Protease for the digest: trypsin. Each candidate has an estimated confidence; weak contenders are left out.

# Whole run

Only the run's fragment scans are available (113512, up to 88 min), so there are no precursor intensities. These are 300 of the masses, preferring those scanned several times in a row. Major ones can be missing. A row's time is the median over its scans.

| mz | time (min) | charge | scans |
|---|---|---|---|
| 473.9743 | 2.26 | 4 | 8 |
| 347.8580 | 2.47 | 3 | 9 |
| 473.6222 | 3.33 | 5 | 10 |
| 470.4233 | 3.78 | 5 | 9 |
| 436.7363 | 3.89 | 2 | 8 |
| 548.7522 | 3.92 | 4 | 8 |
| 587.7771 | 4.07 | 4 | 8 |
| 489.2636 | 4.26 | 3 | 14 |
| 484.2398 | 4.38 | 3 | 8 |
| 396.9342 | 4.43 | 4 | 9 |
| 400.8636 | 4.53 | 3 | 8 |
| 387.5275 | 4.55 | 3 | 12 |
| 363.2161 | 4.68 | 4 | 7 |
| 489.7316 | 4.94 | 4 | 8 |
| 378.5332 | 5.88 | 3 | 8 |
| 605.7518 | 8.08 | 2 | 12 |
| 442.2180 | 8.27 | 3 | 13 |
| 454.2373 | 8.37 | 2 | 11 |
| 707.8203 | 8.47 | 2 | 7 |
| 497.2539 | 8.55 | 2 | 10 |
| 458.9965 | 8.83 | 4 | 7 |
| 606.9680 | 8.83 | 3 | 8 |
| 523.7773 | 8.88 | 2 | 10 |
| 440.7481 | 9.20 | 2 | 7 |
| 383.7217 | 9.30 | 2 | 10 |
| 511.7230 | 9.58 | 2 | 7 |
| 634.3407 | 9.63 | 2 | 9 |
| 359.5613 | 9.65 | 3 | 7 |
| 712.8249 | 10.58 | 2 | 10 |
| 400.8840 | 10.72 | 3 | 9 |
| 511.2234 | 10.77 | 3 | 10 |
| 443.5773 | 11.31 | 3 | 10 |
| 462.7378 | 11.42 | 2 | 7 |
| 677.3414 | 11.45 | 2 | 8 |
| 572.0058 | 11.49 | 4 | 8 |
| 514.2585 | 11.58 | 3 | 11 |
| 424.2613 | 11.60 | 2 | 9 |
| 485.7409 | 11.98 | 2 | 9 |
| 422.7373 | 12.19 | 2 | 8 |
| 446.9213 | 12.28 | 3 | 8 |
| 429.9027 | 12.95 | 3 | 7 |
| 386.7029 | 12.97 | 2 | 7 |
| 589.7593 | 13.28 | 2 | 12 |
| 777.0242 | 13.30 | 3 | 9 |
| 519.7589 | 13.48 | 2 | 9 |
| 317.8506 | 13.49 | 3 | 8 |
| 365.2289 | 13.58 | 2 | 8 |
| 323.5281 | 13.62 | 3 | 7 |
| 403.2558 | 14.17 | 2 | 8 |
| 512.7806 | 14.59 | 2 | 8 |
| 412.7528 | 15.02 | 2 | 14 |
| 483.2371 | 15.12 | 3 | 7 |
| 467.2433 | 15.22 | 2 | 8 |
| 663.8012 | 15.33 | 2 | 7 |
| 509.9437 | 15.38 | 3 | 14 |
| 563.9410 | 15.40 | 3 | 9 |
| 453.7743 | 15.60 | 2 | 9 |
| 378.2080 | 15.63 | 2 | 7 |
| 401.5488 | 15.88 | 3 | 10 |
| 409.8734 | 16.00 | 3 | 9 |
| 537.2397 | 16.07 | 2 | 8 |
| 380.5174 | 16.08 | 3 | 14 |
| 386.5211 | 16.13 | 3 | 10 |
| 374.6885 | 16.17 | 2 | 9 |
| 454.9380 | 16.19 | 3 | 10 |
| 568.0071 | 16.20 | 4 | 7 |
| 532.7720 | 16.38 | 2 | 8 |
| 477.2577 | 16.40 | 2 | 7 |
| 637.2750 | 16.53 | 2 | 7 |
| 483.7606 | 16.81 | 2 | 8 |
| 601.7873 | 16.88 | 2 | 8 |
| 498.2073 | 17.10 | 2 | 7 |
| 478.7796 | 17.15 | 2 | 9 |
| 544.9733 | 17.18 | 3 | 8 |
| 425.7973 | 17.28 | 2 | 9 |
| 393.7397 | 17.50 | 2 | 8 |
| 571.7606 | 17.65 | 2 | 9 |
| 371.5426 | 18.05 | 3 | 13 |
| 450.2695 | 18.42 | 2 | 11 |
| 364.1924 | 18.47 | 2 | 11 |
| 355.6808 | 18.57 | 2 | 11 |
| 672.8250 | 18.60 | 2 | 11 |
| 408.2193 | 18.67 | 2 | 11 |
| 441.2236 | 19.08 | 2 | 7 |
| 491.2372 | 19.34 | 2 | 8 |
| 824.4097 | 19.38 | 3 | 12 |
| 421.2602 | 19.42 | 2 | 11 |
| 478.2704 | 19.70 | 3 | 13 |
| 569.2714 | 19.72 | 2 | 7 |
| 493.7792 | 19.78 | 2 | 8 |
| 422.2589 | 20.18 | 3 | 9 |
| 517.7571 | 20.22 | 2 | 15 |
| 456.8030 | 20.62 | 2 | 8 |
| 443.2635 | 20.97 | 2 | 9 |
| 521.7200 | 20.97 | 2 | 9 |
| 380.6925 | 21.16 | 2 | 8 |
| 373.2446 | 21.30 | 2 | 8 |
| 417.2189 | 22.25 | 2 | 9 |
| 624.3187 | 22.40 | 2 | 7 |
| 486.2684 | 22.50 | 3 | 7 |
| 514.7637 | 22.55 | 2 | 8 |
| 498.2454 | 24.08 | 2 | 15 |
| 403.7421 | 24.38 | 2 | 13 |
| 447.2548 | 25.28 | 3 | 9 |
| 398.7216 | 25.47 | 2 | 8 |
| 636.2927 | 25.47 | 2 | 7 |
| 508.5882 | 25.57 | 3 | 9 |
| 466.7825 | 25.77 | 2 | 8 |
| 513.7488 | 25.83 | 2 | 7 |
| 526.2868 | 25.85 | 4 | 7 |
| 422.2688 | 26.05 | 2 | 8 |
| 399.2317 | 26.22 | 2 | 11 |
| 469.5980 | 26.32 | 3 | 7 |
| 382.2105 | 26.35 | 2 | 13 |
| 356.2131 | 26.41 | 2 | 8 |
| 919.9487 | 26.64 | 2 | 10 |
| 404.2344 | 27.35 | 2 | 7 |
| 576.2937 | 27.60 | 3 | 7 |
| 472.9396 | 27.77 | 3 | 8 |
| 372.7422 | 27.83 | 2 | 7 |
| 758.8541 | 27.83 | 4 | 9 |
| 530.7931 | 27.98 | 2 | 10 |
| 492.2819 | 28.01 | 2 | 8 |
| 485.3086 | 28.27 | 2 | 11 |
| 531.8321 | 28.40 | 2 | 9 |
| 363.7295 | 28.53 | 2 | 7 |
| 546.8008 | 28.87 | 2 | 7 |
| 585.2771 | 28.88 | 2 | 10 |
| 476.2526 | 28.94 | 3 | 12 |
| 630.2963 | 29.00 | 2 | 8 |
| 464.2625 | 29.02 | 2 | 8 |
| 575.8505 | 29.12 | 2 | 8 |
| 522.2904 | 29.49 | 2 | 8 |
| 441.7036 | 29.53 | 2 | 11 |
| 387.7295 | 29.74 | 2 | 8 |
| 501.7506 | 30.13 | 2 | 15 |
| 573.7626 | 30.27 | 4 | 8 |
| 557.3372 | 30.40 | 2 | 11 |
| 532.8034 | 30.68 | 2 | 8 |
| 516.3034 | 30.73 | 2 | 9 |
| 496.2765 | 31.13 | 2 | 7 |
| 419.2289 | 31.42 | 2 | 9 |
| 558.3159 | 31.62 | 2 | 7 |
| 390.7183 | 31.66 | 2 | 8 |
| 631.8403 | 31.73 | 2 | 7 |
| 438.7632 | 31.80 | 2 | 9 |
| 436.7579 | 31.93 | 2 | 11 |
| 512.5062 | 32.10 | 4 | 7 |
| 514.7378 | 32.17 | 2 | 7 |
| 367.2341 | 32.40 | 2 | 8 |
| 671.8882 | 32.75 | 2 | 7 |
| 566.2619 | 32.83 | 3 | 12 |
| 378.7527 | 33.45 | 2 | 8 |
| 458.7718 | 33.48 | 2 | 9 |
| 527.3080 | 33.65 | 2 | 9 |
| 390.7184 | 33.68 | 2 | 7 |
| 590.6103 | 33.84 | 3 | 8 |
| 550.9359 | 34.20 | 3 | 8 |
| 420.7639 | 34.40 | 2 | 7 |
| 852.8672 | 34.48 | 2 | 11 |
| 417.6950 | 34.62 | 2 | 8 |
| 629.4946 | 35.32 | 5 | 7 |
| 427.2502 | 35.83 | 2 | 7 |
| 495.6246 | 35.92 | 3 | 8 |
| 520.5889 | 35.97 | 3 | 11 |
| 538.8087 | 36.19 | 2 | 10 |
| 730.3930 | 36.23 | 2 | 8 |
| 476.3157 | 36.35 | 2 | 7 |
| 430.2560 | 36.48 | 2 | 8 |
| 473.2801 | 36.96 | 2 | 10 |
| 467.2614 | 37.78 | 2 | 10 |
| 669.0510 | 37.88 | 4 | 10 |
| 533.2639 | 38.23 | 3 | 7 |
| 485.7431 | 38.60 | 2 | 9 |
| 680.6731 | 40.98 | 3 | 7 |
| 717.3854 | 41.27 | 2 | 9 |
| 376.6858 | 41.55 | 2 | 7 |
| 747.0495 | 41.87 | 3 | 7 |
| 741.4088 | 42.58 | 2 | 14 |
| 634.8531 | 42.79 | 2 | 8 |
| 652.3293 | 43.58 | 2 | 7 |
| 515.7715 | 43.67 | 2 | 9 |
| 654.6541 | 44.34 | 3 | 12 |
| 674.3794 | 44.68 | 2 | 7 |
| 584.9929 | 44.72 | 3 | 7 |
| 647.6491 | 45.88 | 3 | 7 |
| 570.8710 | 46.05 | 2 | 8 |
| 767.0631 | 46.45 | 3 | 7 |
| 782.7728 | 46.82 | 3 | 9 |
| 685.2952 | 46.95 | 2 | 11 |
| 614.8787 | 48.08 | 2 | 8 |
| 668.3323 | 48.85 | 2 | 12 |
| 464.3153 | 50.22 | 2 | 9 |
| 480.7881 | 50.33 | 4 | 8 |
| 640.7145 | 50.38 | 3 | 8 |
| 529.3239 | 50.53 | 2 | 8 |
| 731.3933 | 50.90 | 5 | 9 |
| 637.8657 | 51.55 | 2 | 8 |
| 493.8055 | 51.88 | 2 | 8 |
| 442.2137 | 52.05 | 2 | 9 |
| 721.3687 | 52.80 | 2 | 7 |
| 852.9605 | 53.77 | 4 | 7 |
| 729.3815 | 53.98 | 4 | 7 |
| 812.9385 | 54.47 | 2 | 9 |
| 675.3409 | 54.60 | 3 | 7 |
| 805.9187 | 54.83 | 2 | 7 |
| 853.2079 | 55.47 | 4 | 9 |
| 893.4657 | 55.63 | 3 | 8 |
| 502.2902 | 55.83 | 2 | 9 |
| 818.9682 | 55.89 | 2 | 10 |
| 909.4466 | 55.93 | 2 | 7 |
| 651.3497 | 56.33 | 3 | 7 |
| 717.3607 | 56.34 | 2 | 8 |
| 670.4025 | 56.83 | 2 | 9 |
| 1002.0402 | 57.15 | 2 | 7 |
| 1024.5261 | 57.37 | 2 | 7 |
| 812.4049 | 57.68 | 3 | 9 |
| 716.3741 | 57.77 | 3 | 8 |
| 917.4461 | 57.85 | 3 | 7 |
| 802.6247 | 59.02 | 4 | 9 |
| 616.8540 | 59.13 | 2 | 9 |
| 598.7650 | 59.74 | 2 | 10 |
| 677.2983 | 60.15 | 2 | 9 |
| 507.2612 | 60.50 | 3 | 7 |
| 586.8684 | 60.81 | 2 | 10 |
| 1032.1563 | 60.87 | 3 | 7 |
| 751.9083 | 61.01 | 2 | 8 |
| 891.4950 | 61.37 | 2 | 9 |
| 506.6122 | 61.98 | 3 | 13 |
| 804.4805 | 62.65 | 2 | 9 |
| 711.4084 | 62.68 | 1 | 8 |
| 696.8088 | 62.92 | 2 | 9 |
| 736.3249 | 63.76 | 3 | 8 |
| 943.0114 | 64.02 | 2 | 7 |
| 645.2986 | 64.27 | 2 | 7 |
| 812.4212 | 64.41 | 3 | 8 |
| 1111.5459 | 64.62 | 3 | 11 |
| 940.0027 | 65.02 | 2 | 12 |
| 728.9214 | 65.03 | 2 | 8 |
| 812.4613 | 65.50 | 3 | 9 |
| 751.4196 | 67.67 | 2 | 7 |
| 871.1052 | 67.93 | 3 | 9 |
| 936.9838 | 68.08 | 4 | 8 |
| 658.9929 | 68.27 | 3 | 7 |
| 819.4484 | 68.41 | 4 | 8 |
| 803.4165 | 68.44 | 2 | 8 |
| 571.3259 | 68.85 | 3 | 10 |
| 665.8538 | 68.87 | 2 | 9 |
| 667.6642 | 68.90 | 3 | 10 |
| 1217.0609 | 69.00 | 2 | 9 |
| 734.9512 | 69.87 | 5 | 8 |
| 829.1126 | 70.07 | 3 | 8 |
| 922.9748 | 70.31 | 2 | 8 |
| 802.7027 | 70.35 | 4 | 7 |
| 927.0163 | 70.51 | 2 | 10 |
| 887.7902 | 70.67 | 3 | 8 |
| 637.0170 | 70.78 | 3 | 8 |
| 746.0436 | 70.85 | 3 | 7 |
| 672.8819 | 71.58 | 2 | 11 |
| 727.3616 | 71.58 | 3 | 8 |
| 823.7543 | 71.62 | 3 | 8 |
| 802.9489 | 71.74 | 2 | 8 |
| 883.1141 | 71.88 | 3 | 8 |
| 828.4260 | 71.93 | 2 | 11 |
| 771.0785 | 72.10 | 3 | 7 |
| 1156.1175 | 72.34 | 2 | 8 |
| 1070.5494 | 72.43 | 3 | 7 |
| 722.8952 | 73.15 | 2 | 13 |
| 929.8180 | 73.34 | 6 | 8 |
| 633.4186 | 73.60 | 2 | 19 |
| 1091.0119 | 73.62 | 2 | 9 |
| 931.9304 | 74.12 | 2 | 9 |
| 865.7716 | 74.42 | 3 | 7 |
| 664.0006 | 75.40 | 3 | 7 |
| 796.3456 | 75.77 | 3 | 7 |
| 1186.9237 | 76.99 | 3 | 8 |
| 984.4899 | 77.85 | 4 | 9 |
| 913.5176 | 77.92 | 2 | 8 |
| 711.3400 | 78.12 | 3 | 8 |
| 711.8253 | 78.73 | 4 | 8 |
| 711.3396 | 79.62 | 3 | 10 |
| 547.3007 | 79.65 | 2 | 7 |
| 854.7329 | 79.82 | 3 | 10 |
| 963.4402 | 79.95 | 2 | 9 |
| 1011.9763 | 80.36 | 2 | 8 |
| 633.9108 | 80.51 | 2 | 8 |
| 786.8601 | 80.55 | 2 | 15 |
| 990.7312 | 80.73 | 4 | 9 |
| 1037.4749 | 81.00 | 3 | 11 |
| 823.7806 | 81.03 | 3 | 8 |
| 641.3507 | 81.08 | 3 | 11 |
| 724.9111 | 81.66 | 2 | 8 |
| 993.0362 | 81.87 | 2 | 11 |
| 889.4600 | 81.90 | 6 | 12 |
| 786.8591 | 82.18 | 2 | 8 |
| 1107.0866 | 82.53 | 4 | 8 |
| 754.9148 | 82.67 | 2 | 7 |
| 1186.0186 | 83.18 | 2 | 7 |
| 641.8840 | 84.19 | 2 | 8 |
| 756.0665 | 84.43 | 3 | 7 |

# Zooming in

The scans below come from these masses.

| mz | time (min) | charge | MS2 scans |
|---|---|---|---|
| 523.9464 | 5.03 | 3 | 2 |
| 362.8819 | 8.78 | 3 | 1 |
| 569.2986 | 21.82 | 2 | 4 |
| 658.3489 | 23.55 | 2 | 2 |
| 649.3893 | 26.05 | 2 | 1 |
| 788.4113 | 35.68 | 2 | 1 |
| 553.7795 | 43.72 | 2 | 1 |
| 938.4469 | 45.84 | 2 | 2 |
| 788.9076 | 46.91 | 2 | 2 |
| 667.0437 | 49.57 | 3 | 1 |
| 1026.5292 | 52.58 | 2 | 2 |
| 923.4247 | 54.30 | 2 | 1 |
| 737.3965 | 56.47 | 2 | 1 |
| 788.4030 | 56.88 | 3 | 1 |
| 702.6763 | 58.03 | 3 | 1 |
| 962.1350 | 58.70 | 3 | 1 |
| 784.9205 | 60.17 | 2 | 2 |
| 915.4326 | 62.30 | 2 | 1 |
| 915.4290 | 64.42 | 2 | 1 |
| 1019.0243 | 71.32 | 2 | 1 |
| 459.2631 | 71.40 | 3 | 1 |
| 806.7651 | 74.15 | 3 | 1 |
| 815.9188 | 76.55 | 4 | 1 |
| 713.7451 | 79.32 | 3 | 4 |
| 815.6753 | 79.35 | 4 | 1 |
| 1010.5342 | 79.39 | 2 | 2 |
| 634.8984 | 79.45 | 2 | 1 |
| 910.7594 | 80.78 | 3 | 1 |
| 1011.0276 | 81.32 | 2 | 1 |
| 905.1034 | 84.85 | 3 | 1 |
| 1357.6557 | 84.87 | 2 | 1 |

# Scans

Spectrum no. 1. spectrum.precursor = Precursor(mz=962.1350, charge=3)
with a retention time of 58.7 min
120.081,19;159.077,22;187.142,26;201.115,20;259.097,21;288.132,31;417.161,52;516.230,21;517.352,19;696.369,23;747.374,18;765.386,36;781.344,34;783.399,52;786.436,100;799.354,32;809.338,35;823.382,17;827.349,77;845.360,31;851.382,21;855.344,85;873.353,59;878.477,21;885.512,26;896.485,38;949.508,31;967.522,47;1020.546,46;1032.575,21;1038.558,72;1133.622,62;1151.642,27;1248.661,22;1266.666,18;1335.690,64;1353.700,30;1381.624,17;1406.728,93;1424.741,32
Identified fragments: 1381.624 -> y12; 187.142 -> a2; 120.081 -> immonium F
Top candidate: TLSNVTSATISIDSLADGFDYHSSINR - low, 60%

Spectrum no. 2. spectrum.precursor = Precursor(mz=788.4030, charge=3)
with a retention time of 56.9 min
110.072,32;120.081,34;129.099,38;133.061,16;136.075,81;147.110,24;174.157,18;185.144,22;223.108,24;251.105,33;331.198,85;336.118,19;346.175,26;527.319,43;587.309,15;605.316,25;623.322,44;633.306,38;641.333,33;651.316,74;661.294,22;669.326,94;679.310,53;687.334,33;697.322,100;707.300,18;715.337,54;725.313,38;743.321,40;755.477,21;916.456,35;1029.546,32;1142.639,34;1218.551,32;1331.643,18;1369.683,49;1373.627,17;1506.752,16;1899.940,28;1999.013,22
Identified fragments: 331.198 -> y3 +PSK; 527.319 -> y5 +PV; 1369.683 -> y13; 1899.940 -> y17; 1999.013 -> y18 +V; 251.105 -> b2 +YS; 1506.752 -> b13; 346.175 -> b3-H2O; 223.108 -> a2; 110.072 -> immonium H; 120.081 -> immonium F; 136.075 -> immonium Y
Top candidate: YSIVFFVHPDAETTLDPVPSK isolated at M+1 - high, 90%

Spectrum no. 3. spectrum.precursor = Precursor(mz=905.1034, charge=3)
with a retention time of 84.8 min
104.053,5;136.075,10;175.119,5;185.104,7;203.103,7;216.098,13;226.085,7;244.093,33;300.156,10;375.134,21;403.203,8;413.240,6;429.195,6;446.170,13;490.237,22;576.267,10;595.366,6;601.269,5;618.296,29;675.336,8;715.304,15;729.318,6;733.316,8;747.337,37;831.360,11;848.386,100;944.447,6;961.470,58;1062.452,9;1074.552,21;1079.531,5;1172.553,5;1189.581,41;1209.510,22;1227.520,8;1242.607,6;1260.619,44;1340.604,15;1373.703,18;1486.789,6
Identified fragments: 175.119 -> y1 +R; 403.203 -> y3 +NN; 490.237 -> y4 +S; 618.296 -> y5 +Q; 747.337 -> y6 +E; 848.386 -> y7 +T; 961.470 -> y8 +I; 1074.552 -> y9 +L; 1189.581 -> y10 +D; 1260.619 -> y11 +A; 1373.703 -> y12 +L; 1486.789 -> y13 +L; 244.093 -> b2 +NE; 375.134 -> b3 +M; 446.170 -> b4 +A; 733.316 -> b7 +STV; 1227.520 -> b11; 1340.604 -> b12 +L; 601.269 -> y5-NH3; 831.360 -> y7-NH3; 944.447 -> y8-NH3; 1172.553 -> y10-NH3; 1242.607 -> y11-H2O; 226.085 -> b2-H2O; 715.304 -> b7-H2O; 1209.510 -> b11-H2O; 216.098 -> a2; 203.103 -> internal TT; 300.156 -> internal LAD; 413.240 -> internal LLAD; 104.053 -> immonium M; 136.075 -> immonium Y
Top candidate: NEMASTVYTTELLADLITEQSNNR - very high, 99%

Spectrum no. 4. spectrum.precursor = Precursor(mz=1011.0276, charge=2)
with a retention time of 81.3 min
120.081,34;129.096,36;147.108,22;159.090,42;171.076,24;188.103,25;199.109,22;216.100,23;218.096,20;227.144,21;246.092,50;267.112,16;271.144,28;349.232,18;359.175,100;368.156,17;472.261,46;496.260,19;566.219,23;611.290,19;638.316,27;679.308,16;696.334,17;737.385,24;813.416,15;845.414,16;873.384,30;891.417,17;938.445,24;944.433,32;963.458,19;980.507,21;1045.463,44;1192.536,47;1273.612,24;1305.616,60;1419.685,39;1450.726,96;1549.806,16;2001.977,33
Identified fragments: 638.316 -> y6; 737.385 -> y7 +V; 980.507 -> y10 +GSV; 1450.726 -> y14; 1549.806 -> y15 +V; 246.092 -> b2 +NM; 359.175 -> b3 +I; 472.261 -> b4 +I; 218.096 -> a2
Top candidate: NMIIVPEMIGSVVGVYN[Deamidated]GK - moderate, 75%

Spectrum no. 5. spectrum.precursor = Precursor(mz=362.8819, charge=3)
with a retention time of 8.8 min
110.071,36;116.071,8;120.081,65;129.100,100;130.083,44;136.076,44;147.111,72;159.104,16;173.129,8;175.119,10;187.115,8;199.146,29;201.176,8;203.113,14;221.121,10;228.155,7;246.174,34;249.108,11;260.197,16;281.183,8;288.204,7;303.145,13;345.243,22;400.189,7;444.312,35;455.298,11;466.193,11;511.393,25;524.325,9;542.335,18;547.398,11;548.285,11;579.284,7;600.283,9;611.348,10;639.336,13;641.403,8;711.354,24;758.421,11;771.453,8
Identified fragments: 147.111 -> y1 +K; 260.197 -> y2 +L; 611.348 -> y5 +HDV; 758.421 -> y6 +F; 711.354 -> b6-NH3; 110.071 -> immonium H; 120.081 -> immonium F
Top candidate: KVTFHDVLK - very high, 98%

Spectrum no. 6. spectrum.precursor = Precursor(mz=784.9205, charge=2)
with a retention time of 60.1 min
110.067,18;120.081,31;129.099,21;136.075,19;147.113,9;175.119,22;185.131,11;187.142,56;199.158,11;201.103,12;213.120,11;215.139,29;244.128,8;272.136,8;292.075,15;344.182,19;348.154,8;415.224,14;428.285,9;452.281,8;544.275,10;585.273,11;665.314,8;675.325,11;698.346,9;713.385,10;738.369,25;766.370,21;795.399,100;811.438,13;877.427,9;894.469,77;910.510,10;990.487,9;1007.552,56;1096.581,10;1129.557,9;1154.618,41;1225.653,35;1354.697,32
Identified fragments: 175.119 -> y1 +R; 795.399 -> y7; 894.469 -> y8 +V; 1007.552 -> y9 +L; 1154.618 -> y10 +F; 1225.653 -> y11 +A; 1354.697 -> y12 +E; 215.139 -> b2 +TI; 344.182 -> b3 +E; 415.224 -> b4 +A; 544.275 -> b5-H2O; 187.142 -> a2; 244.128 -> internal VGS; 348.154 -> internal EAF; 120.081 -> immonium F; 136.075 -> immonium Y
Top candidate: TIEAFLVGSEALYR - very high, 99%

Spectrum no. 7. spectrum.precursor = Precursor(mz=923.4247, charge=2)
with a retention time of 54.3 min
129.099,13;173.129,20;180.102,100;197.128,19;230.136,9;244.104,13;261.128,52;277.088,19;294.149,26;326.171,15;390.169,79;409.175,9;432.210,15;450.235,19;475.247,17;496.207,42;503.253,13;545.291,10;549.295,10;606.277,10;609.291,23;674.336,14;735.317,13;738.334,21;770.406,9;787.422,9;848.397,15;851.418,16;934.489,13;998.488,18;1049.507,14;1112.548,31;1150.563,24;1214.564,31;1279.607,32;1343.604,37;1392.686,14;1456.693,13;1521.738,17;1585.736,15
Identified fragments: 294.149 -> y2 +M[Oxidation]K; 409.175 -> y3 +D; 496.207 -> y4 +S; 609.291 -> y5 +I; 738.334 -> y6 +E; 851.418 -> y7 +L; 998.488 -> y8 +F; 1214.564 -> y10 +TD; 1343.604 -> y11 +E; 1456.693 -> y12 +I; 1585.736 -> y13 +E; 261.128 -> b2 +LM[Oxidation]; 390.169 -> b3 +E; 503.253 -> b4 +I; 432.210 -> y4-CH4SO; 545.291 -> y5-CH4SO; 674.336 -> y6-CH4SO; 787.422 -> y7-CH4SO; 934.489 -> y8-CH4SO; 1150.563 -> y10-CH4SO; 1279.607 -> y11-CH4SO; 1392.686 -> y12-CH4SO; 1521.738 -> y13-CH4SO; 197.128 -> b2-CH4SO; 326.171 -> b3-CH4SO; 277.088 -> internal M[Oxidation]E
Top candidate: LM[Oxidation]EIETDFLEISDM[Oxidation]K - very high, 99%

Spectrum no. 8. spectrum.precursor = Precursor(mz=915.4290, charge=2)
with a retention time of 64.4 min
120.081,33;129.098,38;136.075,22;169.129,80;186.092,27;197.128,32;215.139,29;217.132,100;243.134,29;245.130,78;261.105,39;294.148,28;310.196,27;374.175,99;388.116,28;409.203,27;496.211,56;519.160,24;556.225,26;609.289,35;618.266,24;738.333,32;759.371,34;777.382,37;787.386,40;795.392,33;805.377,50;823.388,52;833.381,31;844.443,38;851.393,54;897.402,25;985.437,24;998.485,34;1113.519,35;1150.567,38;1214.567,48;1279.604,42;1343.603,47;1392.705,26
Compared with scan 7, this peptide measures about 15.99 Da lighter. The peaks in common include scan 7's y2, y4, y5, y6, y8, y10 and y11. Moved by the same mass: scan 7's b2 to 245.130, b3 to 374.175.
Identified fragments: 294.148 -> y2 +M[Oxidation]K; 496.211 -> y4 +SD; 609.289 -> y5 +I; 738.333 -> y6 +E; 998.485 -> y8 +FL; 1113.519 -> y9 +D; 1214.567 -> y10 +T; 1343.603 -> y11 +E; 245.130 -> b2 +LM; 374.175 -> b3 +E; 1150.567 -> y10-CH4SO; 1279.604 -> y11-CH4SO; 120.081 -> immonium F
Top candidate: LMEIETDFLEISDM[Oxidation]K - very high, 99%

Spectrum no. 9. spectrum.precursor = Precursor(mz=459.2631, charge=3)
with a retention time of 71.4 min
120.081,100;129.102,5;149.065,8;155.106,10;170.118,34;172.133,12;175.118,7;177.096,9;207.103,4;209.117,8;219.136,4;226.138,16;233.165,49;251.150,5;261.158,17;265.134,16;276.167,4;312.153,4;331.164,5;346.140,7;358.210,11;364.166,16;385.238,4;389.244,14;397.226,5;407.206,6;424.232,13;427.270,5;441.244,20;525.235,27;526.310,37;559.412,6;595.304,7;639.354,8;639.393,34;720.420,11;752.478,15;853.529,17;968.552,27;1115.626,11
Identified fragments: 175.118 -> y1 +R; 276.167 -> y2 +T; 389.244 -> y3 +L; 526.310 -> y4 +H; 639.393 -> y5 +L; 752.478 -> y6 +L; 853.529 -> y7 +T; 427.270 -> y7++; 968.552 -> y8 +D; 1115.626 -> y9 +F; 261.158 -> b2 +FI; 233.165 -> a2; 251.150 -> internal LH; 120.081 -> immonium F
Top candidate: FIFDTLLHLTR - very high, 99%

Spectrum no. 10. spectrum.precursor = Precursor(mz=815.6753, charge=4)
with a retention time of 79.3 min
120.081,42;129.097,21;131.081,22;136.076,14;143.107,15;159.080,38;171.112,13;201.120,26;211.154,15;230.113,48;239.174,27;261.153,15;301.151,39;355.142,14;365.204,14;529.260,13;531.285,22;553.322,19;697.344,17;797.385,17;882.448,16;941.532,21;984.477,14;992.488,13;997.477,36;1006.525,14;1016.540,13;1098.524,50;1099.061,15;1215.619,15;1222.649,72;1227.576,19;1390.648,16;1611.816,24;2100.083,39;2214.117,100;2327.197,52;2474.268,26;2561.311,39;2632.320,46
Identified fragments: 1222.649 -> y10; 2100.083 -> y18; 2214.117 -> y19 +N; 2327.197 -> y20 +L; 2474.268 -> y21 +F; 2561.311 -> y22 +S; 2632.320 -> y23 +A; 230.113 -> b3 +SAA; 301.151 -> b4 +A; 529.260 -> b6 +VE; 1099.061 -> y19-NH3++; 131.081 -> a2; 171.112 -> internal AV; 120.081 -> immonium F
Top candidate: SAAAVEVASFLNGNIIEHDVPEEFFANLKK - high, 90%

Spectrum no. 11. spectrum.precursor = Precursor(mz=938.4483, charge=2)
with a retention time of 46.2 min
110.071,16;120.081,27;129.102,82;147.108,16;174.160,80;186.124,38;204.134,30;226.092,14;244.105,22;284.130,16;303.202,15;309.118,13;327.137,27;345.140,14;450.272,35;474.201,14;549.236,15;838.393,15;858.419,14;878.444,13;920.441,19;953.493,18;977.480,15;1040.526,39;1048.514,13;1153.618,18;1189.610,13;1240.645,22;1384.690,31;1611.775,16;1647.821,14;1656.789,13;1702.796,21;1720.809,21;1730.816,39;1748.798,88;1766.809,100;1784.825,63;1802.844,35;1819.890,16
Identified fragments: 204.134 -> y2 +GK; 303.202 -> y3 +V; 450.272 -> y4 +F; 953.493 -> y9; 1040.526 -> y10 +S; 1153.618 -> y11 +L; 1240.645 -> y12 +S; 1384.690 -> y14 +GS; 345.140 -> b3 +ENT; 549.236 -> b5 +FG; 129.102 -> y1-H2O; 186.124 -> y2-H2O; 474.201 -> b4-H2O; 120.081 -> immonium F
Top candidate: ENTFGSSLSSDSTIFVGK - very high, 99%

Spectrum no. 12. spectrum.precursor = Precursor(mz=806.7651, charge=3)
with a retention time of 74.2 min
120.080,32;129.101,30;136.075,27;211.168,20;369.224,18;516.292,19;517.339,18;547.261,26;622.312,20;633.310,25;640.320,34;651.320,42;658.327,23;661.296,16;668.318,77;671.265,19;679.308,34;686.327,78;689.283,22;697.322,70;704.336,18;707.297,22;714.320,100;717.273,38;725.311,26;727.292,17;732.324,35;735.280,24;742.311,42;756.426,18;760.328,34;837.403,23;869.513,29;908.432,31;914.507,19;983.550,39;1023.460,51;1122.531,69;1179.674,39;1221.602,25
Identified fragments: 837.403 -> y7; 908.432 -> y8 +A; 1023.460 -> y9 +D; 1122.531 -> y10 +V; 1221.602 -> y11 +V; 756.426 -> b8; 869.513 -> b9 +I; 983.550 -> b10 +N; 129.101 -> y1-H2O; 1179.674 -> b12-H2O; 120.080 -> immonium F
Top candidate: KTLGEGLGINLTVVDAADEFLDK - high, 90%

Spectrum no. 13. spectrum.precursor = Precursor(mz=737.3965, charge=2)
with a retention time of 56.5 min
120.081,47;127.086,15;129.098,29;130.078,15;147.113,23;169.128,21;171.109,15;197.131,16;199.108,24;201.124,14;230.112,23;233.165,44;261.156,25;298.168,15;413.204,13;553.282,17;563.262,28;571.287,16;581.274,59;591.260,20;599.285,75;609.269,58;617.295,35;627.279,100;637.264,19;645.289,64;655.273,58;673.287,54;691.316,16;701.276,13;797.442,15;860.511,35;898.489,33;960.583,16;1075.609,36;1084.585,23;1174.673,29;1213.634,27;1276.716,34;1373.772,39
Identified fragments: 147.113 -> y1 +K; 797.442 -> y7; 898.489 -> y8 +T; 1084.585 -> y10 +SV; 1213.634 -> y11 +E; 261.156 -> b2 +FL; 233.165 -> a2; 120.081 -> immonium F
Top candidate: FLESVTSSLLSYK - high, 90%

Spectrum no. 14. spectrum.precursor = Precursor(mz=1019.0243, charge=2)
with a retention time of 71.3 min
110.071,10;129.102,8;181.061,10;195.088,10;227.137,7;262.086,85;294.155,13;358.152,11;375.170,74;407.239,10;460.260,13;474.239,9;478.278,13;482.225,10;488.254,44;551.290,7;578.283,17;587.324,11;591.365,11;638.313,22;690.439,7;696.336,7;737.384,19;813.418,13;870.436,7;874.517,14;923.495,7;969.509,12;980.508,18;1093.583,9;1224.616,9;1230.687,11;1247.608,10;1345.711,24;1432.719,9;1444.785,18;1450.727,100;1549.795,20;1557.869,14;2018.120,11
Identified fragments: 482.225 -> y4; 638.313 -> y6 +GV; 737.384 -> y7 +V; 980.508 -> y10 +GSV; 1093.583 -> y11 +I; 1450.727 -> y14 +PEM; 1549.795 -> y15 +V; 262.086 -> b2 +NM[Oxidation]; 375.170 -> b3 +I; 488.254 -> b4 +I; 587.324 -> b5 +V; 813.418 -> b7 +PE; 129.102 -> y1-H2O; 1432.719 -> y14-H2O; 460.260 -> a4
Top candidate: NM[Oxidation]IIVPEMIGSVVGVYN[Deamidated]GK - high, 90%

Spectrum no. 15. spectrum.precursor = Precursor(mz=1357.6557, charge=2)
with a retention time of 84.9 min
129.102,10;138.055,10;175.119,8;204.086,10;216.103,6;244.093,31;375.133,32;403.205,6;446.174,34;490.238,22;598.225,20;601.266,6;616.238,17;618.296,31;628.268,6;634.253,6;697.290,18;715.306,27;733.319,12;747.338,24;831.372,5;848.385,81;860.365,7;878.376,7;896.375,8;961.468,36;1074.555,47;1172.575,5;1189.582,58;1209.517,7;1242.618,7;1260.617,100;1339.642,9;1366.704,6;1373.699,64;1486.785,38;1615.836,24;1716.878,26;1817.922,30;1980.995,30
Identified fragments: 175.119 -> y1 +R; 403.205 -> y3 +NN; 490.238 -> y4 +S; 618.296 -> y5 +Q; 747.338 -> y6 +E; 848.385 -> y7 +T; 961.468 -> y8 +I; 1074.555 -> y9 +L; 1189.582 -> y10 +D; 1260.617 -> y11 +A; 1373.699 -> y12 +L; 1486.785 -> y13 +L; 1615.836 -> y14 +E; 1716.878 -> y15 +T; 1817.922 -> y16 +T; 1980.995 -> y17 +Y; 244.093 -> b2 +NE; 375.133 -> b3 +M; 446.174 -> b4 +A; 634.253 -> b6 +ST; 733.319 -> b7 +V; 896.375 -> b8 +Y; 601.266 -> y5-NH3; 1242.618 -> y11-H2O; 616.238 -> b6-H2O; 715.306 -> b7-H2O; 878.376 -> b8-H2O; 1209.517 -> b11-H2O
Top candidate: NEMASTVYTTELLADLITEQSNNR isolated at M+1 - very high, 99%

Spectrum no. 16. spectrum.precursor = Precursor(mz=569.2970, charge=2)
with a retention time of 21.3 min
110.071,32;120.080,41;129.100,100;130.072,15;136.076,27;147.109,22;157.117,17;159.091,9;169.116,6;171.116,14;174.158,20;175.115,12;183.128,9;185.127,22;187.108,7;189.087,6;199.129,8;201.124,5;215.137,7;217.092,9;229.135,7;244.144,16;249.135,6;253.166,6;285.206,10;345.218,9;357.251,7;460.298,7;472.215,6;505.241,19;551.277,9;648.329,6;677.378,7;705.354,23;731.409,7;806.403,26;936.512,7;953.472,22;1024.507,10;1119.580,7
Identified fragments: 345.218 -> y3 +IGR; 648.329 -> y6 +STD; 705.354 -> y7 +G; 806.403 -> y8 +T; 953.472 -> y9 +F; 1024.507 -> y10 +A; 185.127 -> b2 +IA; 120.080 -> immonium F
Top candidate: IAFTGSTDIGR - very high, 99%

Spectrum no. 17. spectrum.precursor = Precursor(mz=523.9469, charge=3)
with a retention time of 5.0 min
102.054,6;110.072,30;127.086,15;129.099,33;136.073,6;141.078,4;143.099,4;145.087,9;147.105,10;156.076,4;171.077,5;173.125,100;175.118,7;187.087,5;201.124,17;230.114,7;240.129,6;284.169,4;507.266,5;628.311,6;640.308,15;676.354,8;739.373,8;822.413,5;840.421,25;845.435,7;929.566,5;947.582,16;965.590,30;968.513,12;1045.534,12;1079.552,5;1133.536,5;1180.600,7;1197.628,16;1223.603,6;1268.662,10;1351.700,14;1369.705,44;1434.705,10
Identified fragments: 284.169 -> y2 +HK; 640.308 -> y6; 739.373 -> y7 +V; 840.421 -> y8 +T; 968.513 -> y9 +K; 1197.628 -> y11 +TQ; 1268.662 -> y12 +A; 1369.705 -> y13 +T; 201.124 -> b2 +SI; 507.266 -> y5-H2O; 822.413 -> y8-H2O; 1079.552 -> y10-NH3; 1180.600 -> y11-NH3; 1351.700 -> y13-H2O; 676.354 -> y13-H2O++; 230.114 -> internal TQ; 110.072 -> immonium H
Top candidate: SITATQKTVDGPSHK - low, 50%; SLTATQKTVDGPSHK - low, 50%

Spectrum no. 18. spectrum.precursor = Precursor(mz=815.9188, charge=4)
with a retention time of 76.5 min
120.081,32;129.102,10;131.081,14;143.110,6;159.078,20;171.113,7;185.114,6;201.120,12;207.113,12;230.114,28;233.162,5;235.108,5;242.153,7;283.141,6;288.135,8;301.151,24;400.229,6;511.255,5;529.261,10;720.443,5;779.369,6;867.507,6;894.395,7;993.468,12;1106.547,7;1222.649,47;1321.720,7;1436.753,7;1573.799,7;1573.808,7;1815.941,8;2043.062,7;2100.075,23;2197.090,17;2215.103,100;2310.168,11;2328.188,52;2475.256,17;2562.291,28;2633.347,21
Relative to scan 10, the neutral mass is about 0.97 Da heavier. Shared peaks include scan 10's b3, b4, b6, y10 and y18. Shifted by that mass: scan 10's y19 to 2215.103, y20 to 2328.188, y21 to 2475.256, y22 to 2562.291, y23 to 2633.347.
Identified fragments: 720.443 -> y6; 867.507 -> y7 +F; 1222.649 -> y10 +PEE; 1321.720 -> y11 +V; 1436.753 -> y12 +D; 1573.799 -> y13 +H; 1815.941 -> y15 +IE; 2043.062 -> y17 +NI; 2100.075 -> y18 +G; 2215.103 -> y19 +N[Deamidated]; 2328.188 -> y20 +L; 2475.256 -> y21 +F; 2562.291 -> y22 +S; 2633.347 -> y23 +A; 159.078 -> b2 +SA; 230.114 -> b3 +A; 301.151 -> b4 +A; 529.261 -> b6 +VE; 129.102 -> y1-H2O; 2197.090 -> y19-H2O; 2310.168 -> y20-H2O; 283.141 -> b4-H2O; 511.255 -> b6-H2O; 131.081 -> a2; 171.113 -> internal AV; 207.113 -> internal SF-CO; 235.108 -> internal SF; 120.081 -> immonium F
Top candidate: SAAAVEVASFLN[Deamidated]GNIIEHDVPEEFFANLKK - moderate, 75%; SAAAVEVASFLNGNIIEHDVPEEFFANLKK isolated at M+1 - very low, 10%; SAAAVEVASFLNGN[Deamidated]IIEHDVPEEFFANLKK - very low, 5%

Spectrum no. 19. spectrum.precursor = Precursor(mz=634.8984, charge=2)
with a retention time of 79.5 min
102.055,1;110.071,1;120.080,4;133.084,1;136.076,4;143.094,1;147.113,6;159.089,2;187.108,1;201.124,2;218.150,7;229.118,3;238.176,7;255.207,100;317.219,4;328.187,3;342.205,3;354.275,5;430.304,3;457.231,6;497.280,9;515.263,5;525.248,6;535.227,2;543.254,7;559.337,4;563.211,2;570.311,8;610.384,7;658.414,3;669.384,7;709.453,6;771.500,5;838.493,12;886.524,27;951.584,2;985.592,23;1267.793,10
Identified fragments: no ion series assigned
Top candidate: none found

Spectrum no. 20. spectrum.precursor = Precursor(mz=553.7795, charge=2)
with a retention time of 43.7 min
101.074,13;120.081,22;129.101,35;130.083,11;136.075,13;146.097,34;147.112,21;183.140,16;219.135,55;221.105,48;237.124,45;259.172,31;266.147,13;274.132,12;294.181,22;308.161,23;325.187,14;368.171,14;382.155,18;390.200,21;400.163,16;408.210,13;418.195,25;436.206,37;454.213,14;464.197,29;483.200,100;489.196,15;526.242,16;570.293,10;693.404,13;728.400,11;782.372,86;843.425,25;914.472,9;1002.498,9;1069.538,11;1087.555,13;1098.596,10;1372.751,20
Identified fragments: 147.112 -> y1 +K; 294.181 -> y2 +F; 570.293 -> y4 +FE; 782.372 -> y6 +PD; 325.187 -> b3 +NPI; 129.101 -> y1-H2O; 308.161 -> b3-NH3; 489.196 -> internal PDFE; 120.081 -> immonium F
Top candidate: NPIPDFEFK - very high, 98%

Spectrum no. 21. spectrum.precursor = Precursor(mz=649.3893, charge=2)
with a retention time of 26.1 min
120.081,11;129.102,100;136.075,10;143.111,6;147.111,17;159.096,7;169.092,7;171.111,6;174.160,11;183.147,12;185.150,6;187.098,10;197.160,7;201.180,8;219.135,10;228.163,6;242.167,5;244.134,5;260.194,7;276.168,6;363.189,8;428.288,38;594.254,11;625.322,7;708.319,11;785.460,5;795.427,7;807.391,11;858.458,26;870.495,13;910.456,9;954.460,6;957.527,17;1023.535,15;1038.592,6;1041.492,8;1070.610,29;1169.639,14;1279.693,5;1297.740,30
Identified fragments: 147.111 -> y1 +K; 260.194 -> y2 +L; 428.288 -> y4 +PA; 858.458 -> y8; 957.527 -> y9 +V; 1070.610 -> y10 +L; 870.495 -> b8; 1038.592 -> b10 +PA; 129.102 -> y1-H2O
Top candidate: KVLVSLDDPALK - very high, 99%
Probable second peptide in the scan: KFLDGIYVSEK (2+, m/z 649.85): 363.189 -> y3; 625.322 -> y5; 795.427 -> y7; 910.456 -> y8; 1023.535 -> y9

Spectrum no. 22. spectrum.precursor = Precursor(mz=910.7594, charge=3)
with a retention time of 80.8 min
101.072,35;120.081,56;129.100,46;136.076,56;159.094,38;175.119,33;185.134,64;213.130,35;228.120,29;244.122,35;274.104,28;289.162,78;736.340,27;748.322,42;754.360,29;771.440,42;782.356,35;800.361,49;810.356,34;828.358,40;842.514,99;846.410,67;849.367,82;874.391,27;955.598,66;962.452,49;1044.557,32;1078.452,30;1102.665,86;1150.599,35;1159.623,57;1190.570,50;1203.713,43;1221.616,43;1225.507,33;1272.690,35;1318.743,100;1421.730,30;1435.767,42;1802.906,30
Identified fragments: 175.119 -> y1 +R; 289.162 -> y2 +N; 748.322 -> y6; 849.367 -> y7 +T; 962.452 -> y8 +I; 1190.570 -> y10 +DL; 1225.507 -> b11-H2O; 101.072 -> immonium Q; 136.076 -> immonium Y
Top candidate: NEM[Oxidation]ASTVYTTELLADLITEQSN[Deamidated]NR - moderate, 80%

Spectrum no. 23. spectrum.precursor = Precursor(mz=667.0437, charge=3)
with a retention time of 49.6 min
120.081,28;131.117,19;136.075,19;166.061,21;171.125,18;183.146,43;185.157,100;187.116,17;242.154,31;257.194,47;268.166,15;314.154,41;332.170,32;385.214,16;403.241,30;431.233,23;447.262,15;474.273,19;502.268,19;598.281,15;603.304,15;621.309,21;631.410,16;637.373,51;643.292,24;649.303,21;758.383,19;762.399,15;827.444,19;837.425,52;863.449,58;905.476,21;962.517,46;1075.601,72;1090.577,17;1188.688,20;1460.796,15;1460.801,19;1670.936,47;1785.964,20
Identified fragments: 762.399 -> y7; 863.449 -> y8 +T; 962.517 -> y9 +V; 1075.601 -> y10 +L; 1188.688 -> y11 +I; 1460.796 -> y14 +GNT; 1670.936 -> y16 +PL; 1785.964 -> y17 +D; 268.166 -> internal PLG
Top candidate: LVDPLGNTILVTDEVSGKK isolated at M+1 - high, 90%

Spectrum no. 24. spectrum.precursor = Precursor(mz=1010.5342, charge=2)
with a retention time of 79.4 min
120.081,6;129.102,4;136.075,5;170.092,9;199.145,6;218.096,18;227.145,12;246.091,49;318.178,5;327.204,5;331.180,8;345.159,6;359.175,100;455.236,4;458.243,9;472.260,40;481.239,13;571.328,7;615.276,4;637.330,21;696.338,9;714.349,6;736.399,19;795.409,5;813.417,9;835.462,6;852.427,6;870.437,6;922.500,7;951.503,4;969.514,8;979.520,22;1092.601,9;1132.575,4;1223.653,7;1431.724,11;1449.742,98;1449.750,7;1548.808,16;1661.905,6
Identified fragments: 318.178 -> y3 +NGK; 481.239 -> y4 +Y; 637.330 -> y6 +GV; 736.399 -> y7 +V; 835.462 -> y8 +V; 922.500 -> y9 +S; 979.520 -> y10 +G; 1092.601 -> y11 +I; 1223.653 -> y12 +M; 1449.742 -> y14 +PE; 1548.808 -> y15 +V; 1661.905 -> y16 +I; 246.091 -> b2 +NM; 359.175 -> b3 +I; 472.260 -> b4 +I; 571.328 -> b5 +V; 129.102 -> y1-H2O; 1431.724 -> y14-H2O; 455.236 -> b4-NH3; 218.096 -> a2; 331.180 -> a3; 199.145 -> internal VV; 136.075 -> immonium Y
Top candidate: NMIIVPEMIGSVVGVYNGK - very high, 99%

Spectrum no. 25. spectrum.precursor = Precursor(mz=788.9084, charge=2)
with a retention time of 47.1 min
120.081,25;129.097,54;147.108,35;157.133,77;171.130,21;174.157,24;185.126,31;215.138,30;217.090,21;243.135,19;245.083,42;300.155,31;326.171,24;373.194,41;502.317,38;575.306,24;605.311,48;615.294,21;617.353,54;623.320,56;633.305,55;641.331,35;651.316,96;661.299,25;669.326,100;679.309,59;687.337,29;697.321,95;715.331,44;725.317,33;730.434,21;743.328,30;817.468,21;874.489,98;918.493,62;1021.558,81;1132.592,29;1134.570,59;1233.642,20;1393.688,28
Identified fragments: 575.306 -> y5; 918.493 -> y8 +PFV; 1134.570 -> y10 +SE; 1233.642 -> y11 +V; 243.135 -> b2 +EL; 326.171 -> b3-H2O; 215.138 -> a2; 120.081 -> immonium F
Top candidate: ELTVSEPFVIGEEK - high, 90%

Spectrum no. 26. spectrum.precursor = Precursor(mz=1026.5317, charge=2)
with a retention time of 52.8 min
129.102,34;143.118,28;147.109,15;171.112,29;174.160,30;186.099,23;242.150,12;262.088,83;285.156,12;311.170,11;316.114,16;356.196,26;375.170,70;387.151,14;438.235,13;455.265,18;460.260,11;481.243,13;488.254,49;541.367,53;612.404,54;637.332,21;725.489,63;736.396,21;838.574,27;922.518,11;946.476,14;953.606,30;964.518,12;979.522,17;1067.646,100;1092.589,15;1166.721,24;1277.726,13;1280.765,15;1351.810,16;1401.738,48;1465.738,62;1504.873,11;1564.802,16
Relative to scan 14, this peptide measures about 15.01 Da heavier. Recurring here: that scan's b2, b3 and b4. Shifted by that mass: scan 14's y14 to 1465.738, y15 to 1564.802.
Identified fragments: 481.243 -> y4; 637.332 -> y6 +GV; 736.396 -> y7 +V; 979.522 -> y10 +GSV; 1465.738 -> y14; 1564.802 -> y15 +V; 262.088 -> b2 +NM[Oxidation]; 375.170 -> b3 +I; 488.254 -> b4 +I; 129.102 -> y1-H2O; 1401.738 -> y14-CH4SO; 311.170 -> b3-CH4SO; 460.260 -> a4
Top candidate: NM[Oxidation]IIVPEM[Oxidation]IGSVVGVYNGK - very high, 99%

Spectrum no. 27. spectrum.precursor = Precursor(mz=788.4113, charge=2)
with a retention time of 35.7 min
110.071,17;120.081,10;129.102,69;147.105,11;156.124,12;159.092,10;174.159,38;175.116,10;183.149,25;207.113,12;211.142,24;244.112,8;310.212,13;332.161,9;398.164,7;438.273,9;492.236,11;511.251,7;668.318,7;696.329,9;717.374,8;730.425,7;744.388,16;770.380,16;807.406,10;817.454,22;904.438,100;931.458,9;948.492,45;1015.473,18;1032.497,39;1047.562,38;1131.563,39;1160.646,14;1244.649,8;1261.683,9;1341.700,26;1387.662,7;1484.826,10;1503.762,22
Identified fragments: 175.116 -> y1 +R; 730.425 -> y7; 817.454 -> y8 +S; 948.492 -> y9 +M; 1047.562 -> y10 +V; 1160.646 -> y11 +L; 1261.683 -> y12 +T; 931.458 -> y9-NH3; 398.164 -> b4-H2O; 511.251 -> b5-H2O
Top candidate: ENATLVMSTGVIGQR - very high, 99%

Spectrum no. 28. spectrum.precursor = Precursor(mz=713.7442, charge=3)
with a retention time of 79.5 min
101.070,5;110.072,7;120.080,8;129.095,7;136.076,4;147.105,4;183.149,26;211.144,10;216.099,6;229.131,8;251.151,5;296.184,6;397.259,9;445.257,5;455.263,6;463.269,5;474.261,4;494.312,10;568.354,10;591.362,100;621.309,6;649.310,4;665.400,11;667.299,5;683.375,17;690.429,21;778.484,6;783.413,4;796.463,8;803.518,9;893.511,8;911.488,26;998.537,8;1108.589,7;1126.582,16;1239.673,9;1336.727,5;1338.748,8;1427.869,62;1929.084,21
Identified fragments: 397.259 -> y3 +HLK; 494.312 -> y4 +P; 591.362 -> y5 +P; 296.184 -> y5++; 690.429 -> y6 +V; 803.518 -> y7 +L; 1929.084 -> y17; 211.144 -> b2 +PI; 665.400 -> b6; 778.484 -> b7 +L; 893.511 -> b8 +D; 1336.727 -> b12; 183.149 -> a2; 216.099 -> internal SQ; 251.151 -> internal HL; 445.257 -> internal PPHL; 455.263 -> internal IPPF; 683.375 -> internal PPFLLD; 101.070 -> immonium Q; 110.072 -> immonium H; 120.080 -> immonium F
Top candidate: PIPPFLLDLDSQLVPPHLK - very high, 99%

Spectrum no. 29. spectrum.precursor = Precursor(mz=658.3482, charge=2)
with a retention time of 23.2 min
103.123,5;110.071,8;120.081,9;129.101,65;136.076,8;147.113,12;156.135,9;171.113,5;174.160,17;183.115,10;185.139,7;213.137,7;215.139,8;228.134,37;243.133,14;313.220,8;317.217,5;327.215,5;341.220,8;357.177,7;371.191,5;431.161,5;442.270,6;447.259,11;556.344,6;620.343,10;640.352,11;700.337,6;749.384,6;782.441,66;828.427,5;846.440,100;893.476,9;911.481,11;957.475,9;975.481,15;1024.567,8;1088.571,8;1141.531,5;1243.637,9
Identified fragments: 147.113 -> y1 +K; 317.217 -> y3 +GI; 620.343 -> y6 +GM[Oxidation]V; 749.384 -> y7 +E; 846.440 -> y8 +P; 975.481 -> y9 +E; 1088.571 -> y10 +L; 228.134 -> b3 +AGV; 341.220 -> b4 +L; 129.101 -> y1-H2O; 556.344 -> y6-CH4SO; 782.441 -> y8-CH4SO; 828.427 -> y8-H2O; 911.481 -> y9-CH4SO; 957.475 -> y9-H2O; 1024.567 -> y10-CH4SO; 431.161 -> internal PEGM[Oxidation]
Top candidate: AGVLEPEGM[Oxidation]VGIK - very high, 99%

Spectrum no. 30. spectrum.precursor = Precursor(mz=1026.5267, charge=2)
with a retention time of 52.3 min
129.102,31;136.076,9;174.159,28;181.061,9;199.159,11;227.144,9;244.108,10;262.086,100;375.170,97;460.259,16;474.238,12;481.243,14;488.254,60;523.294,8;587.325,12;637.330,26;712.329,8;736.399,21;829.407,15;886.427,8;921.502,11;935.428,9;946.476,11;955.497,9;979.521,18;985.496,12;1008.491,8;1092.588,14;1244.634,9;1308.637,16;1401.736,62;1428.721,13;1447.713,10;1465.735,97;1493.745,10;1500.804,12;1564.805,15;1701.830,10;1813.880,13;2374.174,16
The same precursor as scan 26. Shared peaks include that scan's b3, b4, y4, y6, y7, y10, y14 and y15.
Identified fragments: 481.243 -> y4; 637.330 -> y6 +GV; 736.399 -> y7 +V; 979.521 -> y10 +GSV; 1465.735 -> y14; 1564.805 -> y15 +V; 262.086 -> b2 +NM[Oxidation]; 375.170 -> b3 +I; 488.254 -> b4 +I; 587.325 -> b5 +V; 129.102 -> y1-H2O; 1401.736 -> y14-CH4SO; 1447.713 -> y14-H2O; 1500.804 -> y15-CH4SO; 460.259 -> a4; 136.076 -> immonium Y
Top candidate: NM[Oxidation]IIVPEM[Oxidation]IGSVVGVYNGK - very high, 99%

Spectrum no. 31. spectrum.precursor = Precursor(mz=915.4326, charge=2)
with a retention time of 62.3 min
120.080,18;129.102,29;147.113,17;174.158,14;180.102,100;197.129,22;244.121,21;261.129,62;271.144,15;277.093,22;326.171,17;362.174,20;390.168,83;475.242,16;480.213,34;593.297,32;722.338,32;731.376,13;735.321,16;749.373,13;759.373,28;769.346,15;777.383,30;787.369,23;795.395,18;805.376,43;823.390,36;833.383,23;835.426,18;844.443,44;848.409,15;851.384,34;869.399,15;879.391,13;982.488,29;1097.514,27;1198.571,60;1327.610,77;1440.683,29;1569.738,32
Compared with scan 7, the neutral mass is about 15.98 Da lighter. The peaks in common include scan 7's b2 and b3. Moved by the same mass: that scan's y4 to 480.213, y5 to 593.297, y6 to 722.338, y7 to 835.426, y8 to 982.488.
Identified fragments: 147.113 -> y1 +K; 480.213 -> y4 +SDM; 593.297 -> y5 +I; 722.338 -> y6 +E; 835.426 -> y7 +L; 982.488 -> y8 +F; 1097.514 -> y9 +D; 1198.571 -> y10 +T; 1327.610 -> y11 +E; 1440.683 -> y12 +I; 1569.738 -> y13 +E; 261.129 -> b2 +LM[Oxidation]; 390.168 -> b3 +E; 129.102 -> y1-H2O; 197.129 -> b2-CH4SO; 326.171 -> b3-CH4SO; 362.174 -> a3; 120.080 -> immonium F
Top candidate: LM[Oxidation]EIETDFLEISDMK - very high, 99%

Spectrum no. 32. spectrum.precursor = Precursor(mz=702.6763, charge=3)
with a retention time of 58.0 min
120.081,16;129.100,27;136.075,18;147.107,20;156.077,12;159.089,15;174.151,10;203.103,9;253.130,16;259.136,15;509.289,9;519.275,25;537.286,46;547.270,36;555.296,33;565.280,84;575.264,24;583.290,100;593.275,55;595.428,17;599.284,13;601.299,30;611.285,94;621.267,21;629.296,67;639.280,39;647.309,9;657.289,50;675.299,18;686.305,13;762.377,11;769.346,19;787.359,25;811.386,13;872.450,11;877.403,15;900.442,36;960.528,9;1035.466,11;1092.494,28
Identified fragments: 762.377 -> y6; 877.403 -> y7 +D; 1035.466 -> y9 +SA; 1092.494 -> y10 +G; 686.305 -> b6; 787.359 -> b7 +T; 900.442 -> b8 +L; 156.077 -> b3-H2O++; 769.346 -> b7-H2O; 872.450 -> a8; 159.089 -> immonium W
Top candidate: GRDDLETLLGSADSNDWIK isolated at M+1 - high, 90%

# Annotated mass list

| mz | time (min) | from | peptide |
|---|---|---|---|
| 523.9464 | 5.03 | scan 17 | SITATQKTVDGPSHK (I or L uncertain) |
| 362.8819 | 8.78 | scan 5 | KVTFHDVLK |
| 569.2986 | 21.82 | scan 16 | IAFTGSTDIGR |
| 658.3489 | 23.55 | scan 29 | AGVLEPEGM[Oxidation]VGIK |
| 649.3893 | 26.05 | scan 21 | KVLVSLDDPALK |
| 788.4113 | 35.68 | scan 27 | ENATLVMSTGVIGQR |
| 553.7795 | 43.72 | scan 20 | NPIPDFEFK |
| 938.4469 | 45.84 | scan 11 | ENTFGSSLSSDSTIFVGK |
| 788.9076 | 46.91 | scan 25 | ELTVSEPFVIGEEK |
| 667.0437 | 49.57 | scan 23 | LVDPLGNTILVTDEVSGKK isolated at M+1 |
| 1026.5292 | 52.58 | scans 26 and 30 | NM[Oxidation]IIVPEM[Oxidation]IGSVVGVYNGK |
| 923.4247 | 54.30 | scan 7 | LM[Oxidation]EIETDFLEISDM[Oxidation]K |
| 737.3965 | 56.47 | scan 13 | FLESVTSSLLSYK |
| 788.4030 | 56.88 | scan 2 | YSIVFFVHPDAETTLDPVPSK isolated at M+1 |
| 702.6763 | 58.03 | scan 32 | GRDDLETLLGSADSNDWIK isolated at M+1 |
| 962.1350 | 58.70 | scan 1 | TLSNVTSATISIDSLADGFDYHSSINR (uncertain) |
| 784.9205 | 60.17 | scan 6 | TIEAFLVGSEALYR |
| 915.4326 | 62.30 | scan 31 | LM[Oxidation]EIETDFLEISDMK |
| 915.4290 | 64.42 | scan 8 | LMEIETDFLEISDM[Oxidation]K |
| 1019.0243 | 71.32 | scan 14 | NM[Oxidation]IIVPEMIGSVVGVYN[Deamidated]GK |
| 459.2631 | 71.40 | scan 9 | FIFDTLLHLTR |
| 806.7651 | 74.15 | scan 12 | KTLGEGLGINLTVVDAADEFLDK |
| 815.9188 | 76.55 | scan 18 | SAAAVEVASFLN[Deamidated]GNIIEHDVPEEFFANLKK (modification uncertain) |
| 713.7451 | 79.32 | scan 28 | PIPPFLLDLDSQLVPPHLK |
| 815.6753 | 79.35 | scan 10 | SAAAVEVASFLNGNIIEHDVPEEFFANLKK |
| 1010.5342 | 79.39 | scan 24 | NMIIVPEMIGSVVGVYNGK |
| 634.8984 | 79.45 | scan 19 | unlabelled |
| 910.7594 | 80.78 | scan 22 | NEM[Oxidation]ASTVYTTELLADLITEQSN[Deamidated]NR (uncertain) |
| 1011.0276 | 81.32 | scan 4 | NMIIVPEMIGSVVGVYN[Deamidated]GK (uncertain) |
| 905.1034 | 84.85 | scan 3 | NEMASTVYTTELLADLITEQSNNR |
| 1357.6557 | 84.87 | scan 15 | NEMASTVYTTELLADLITEQSNNR isolated at M+1 |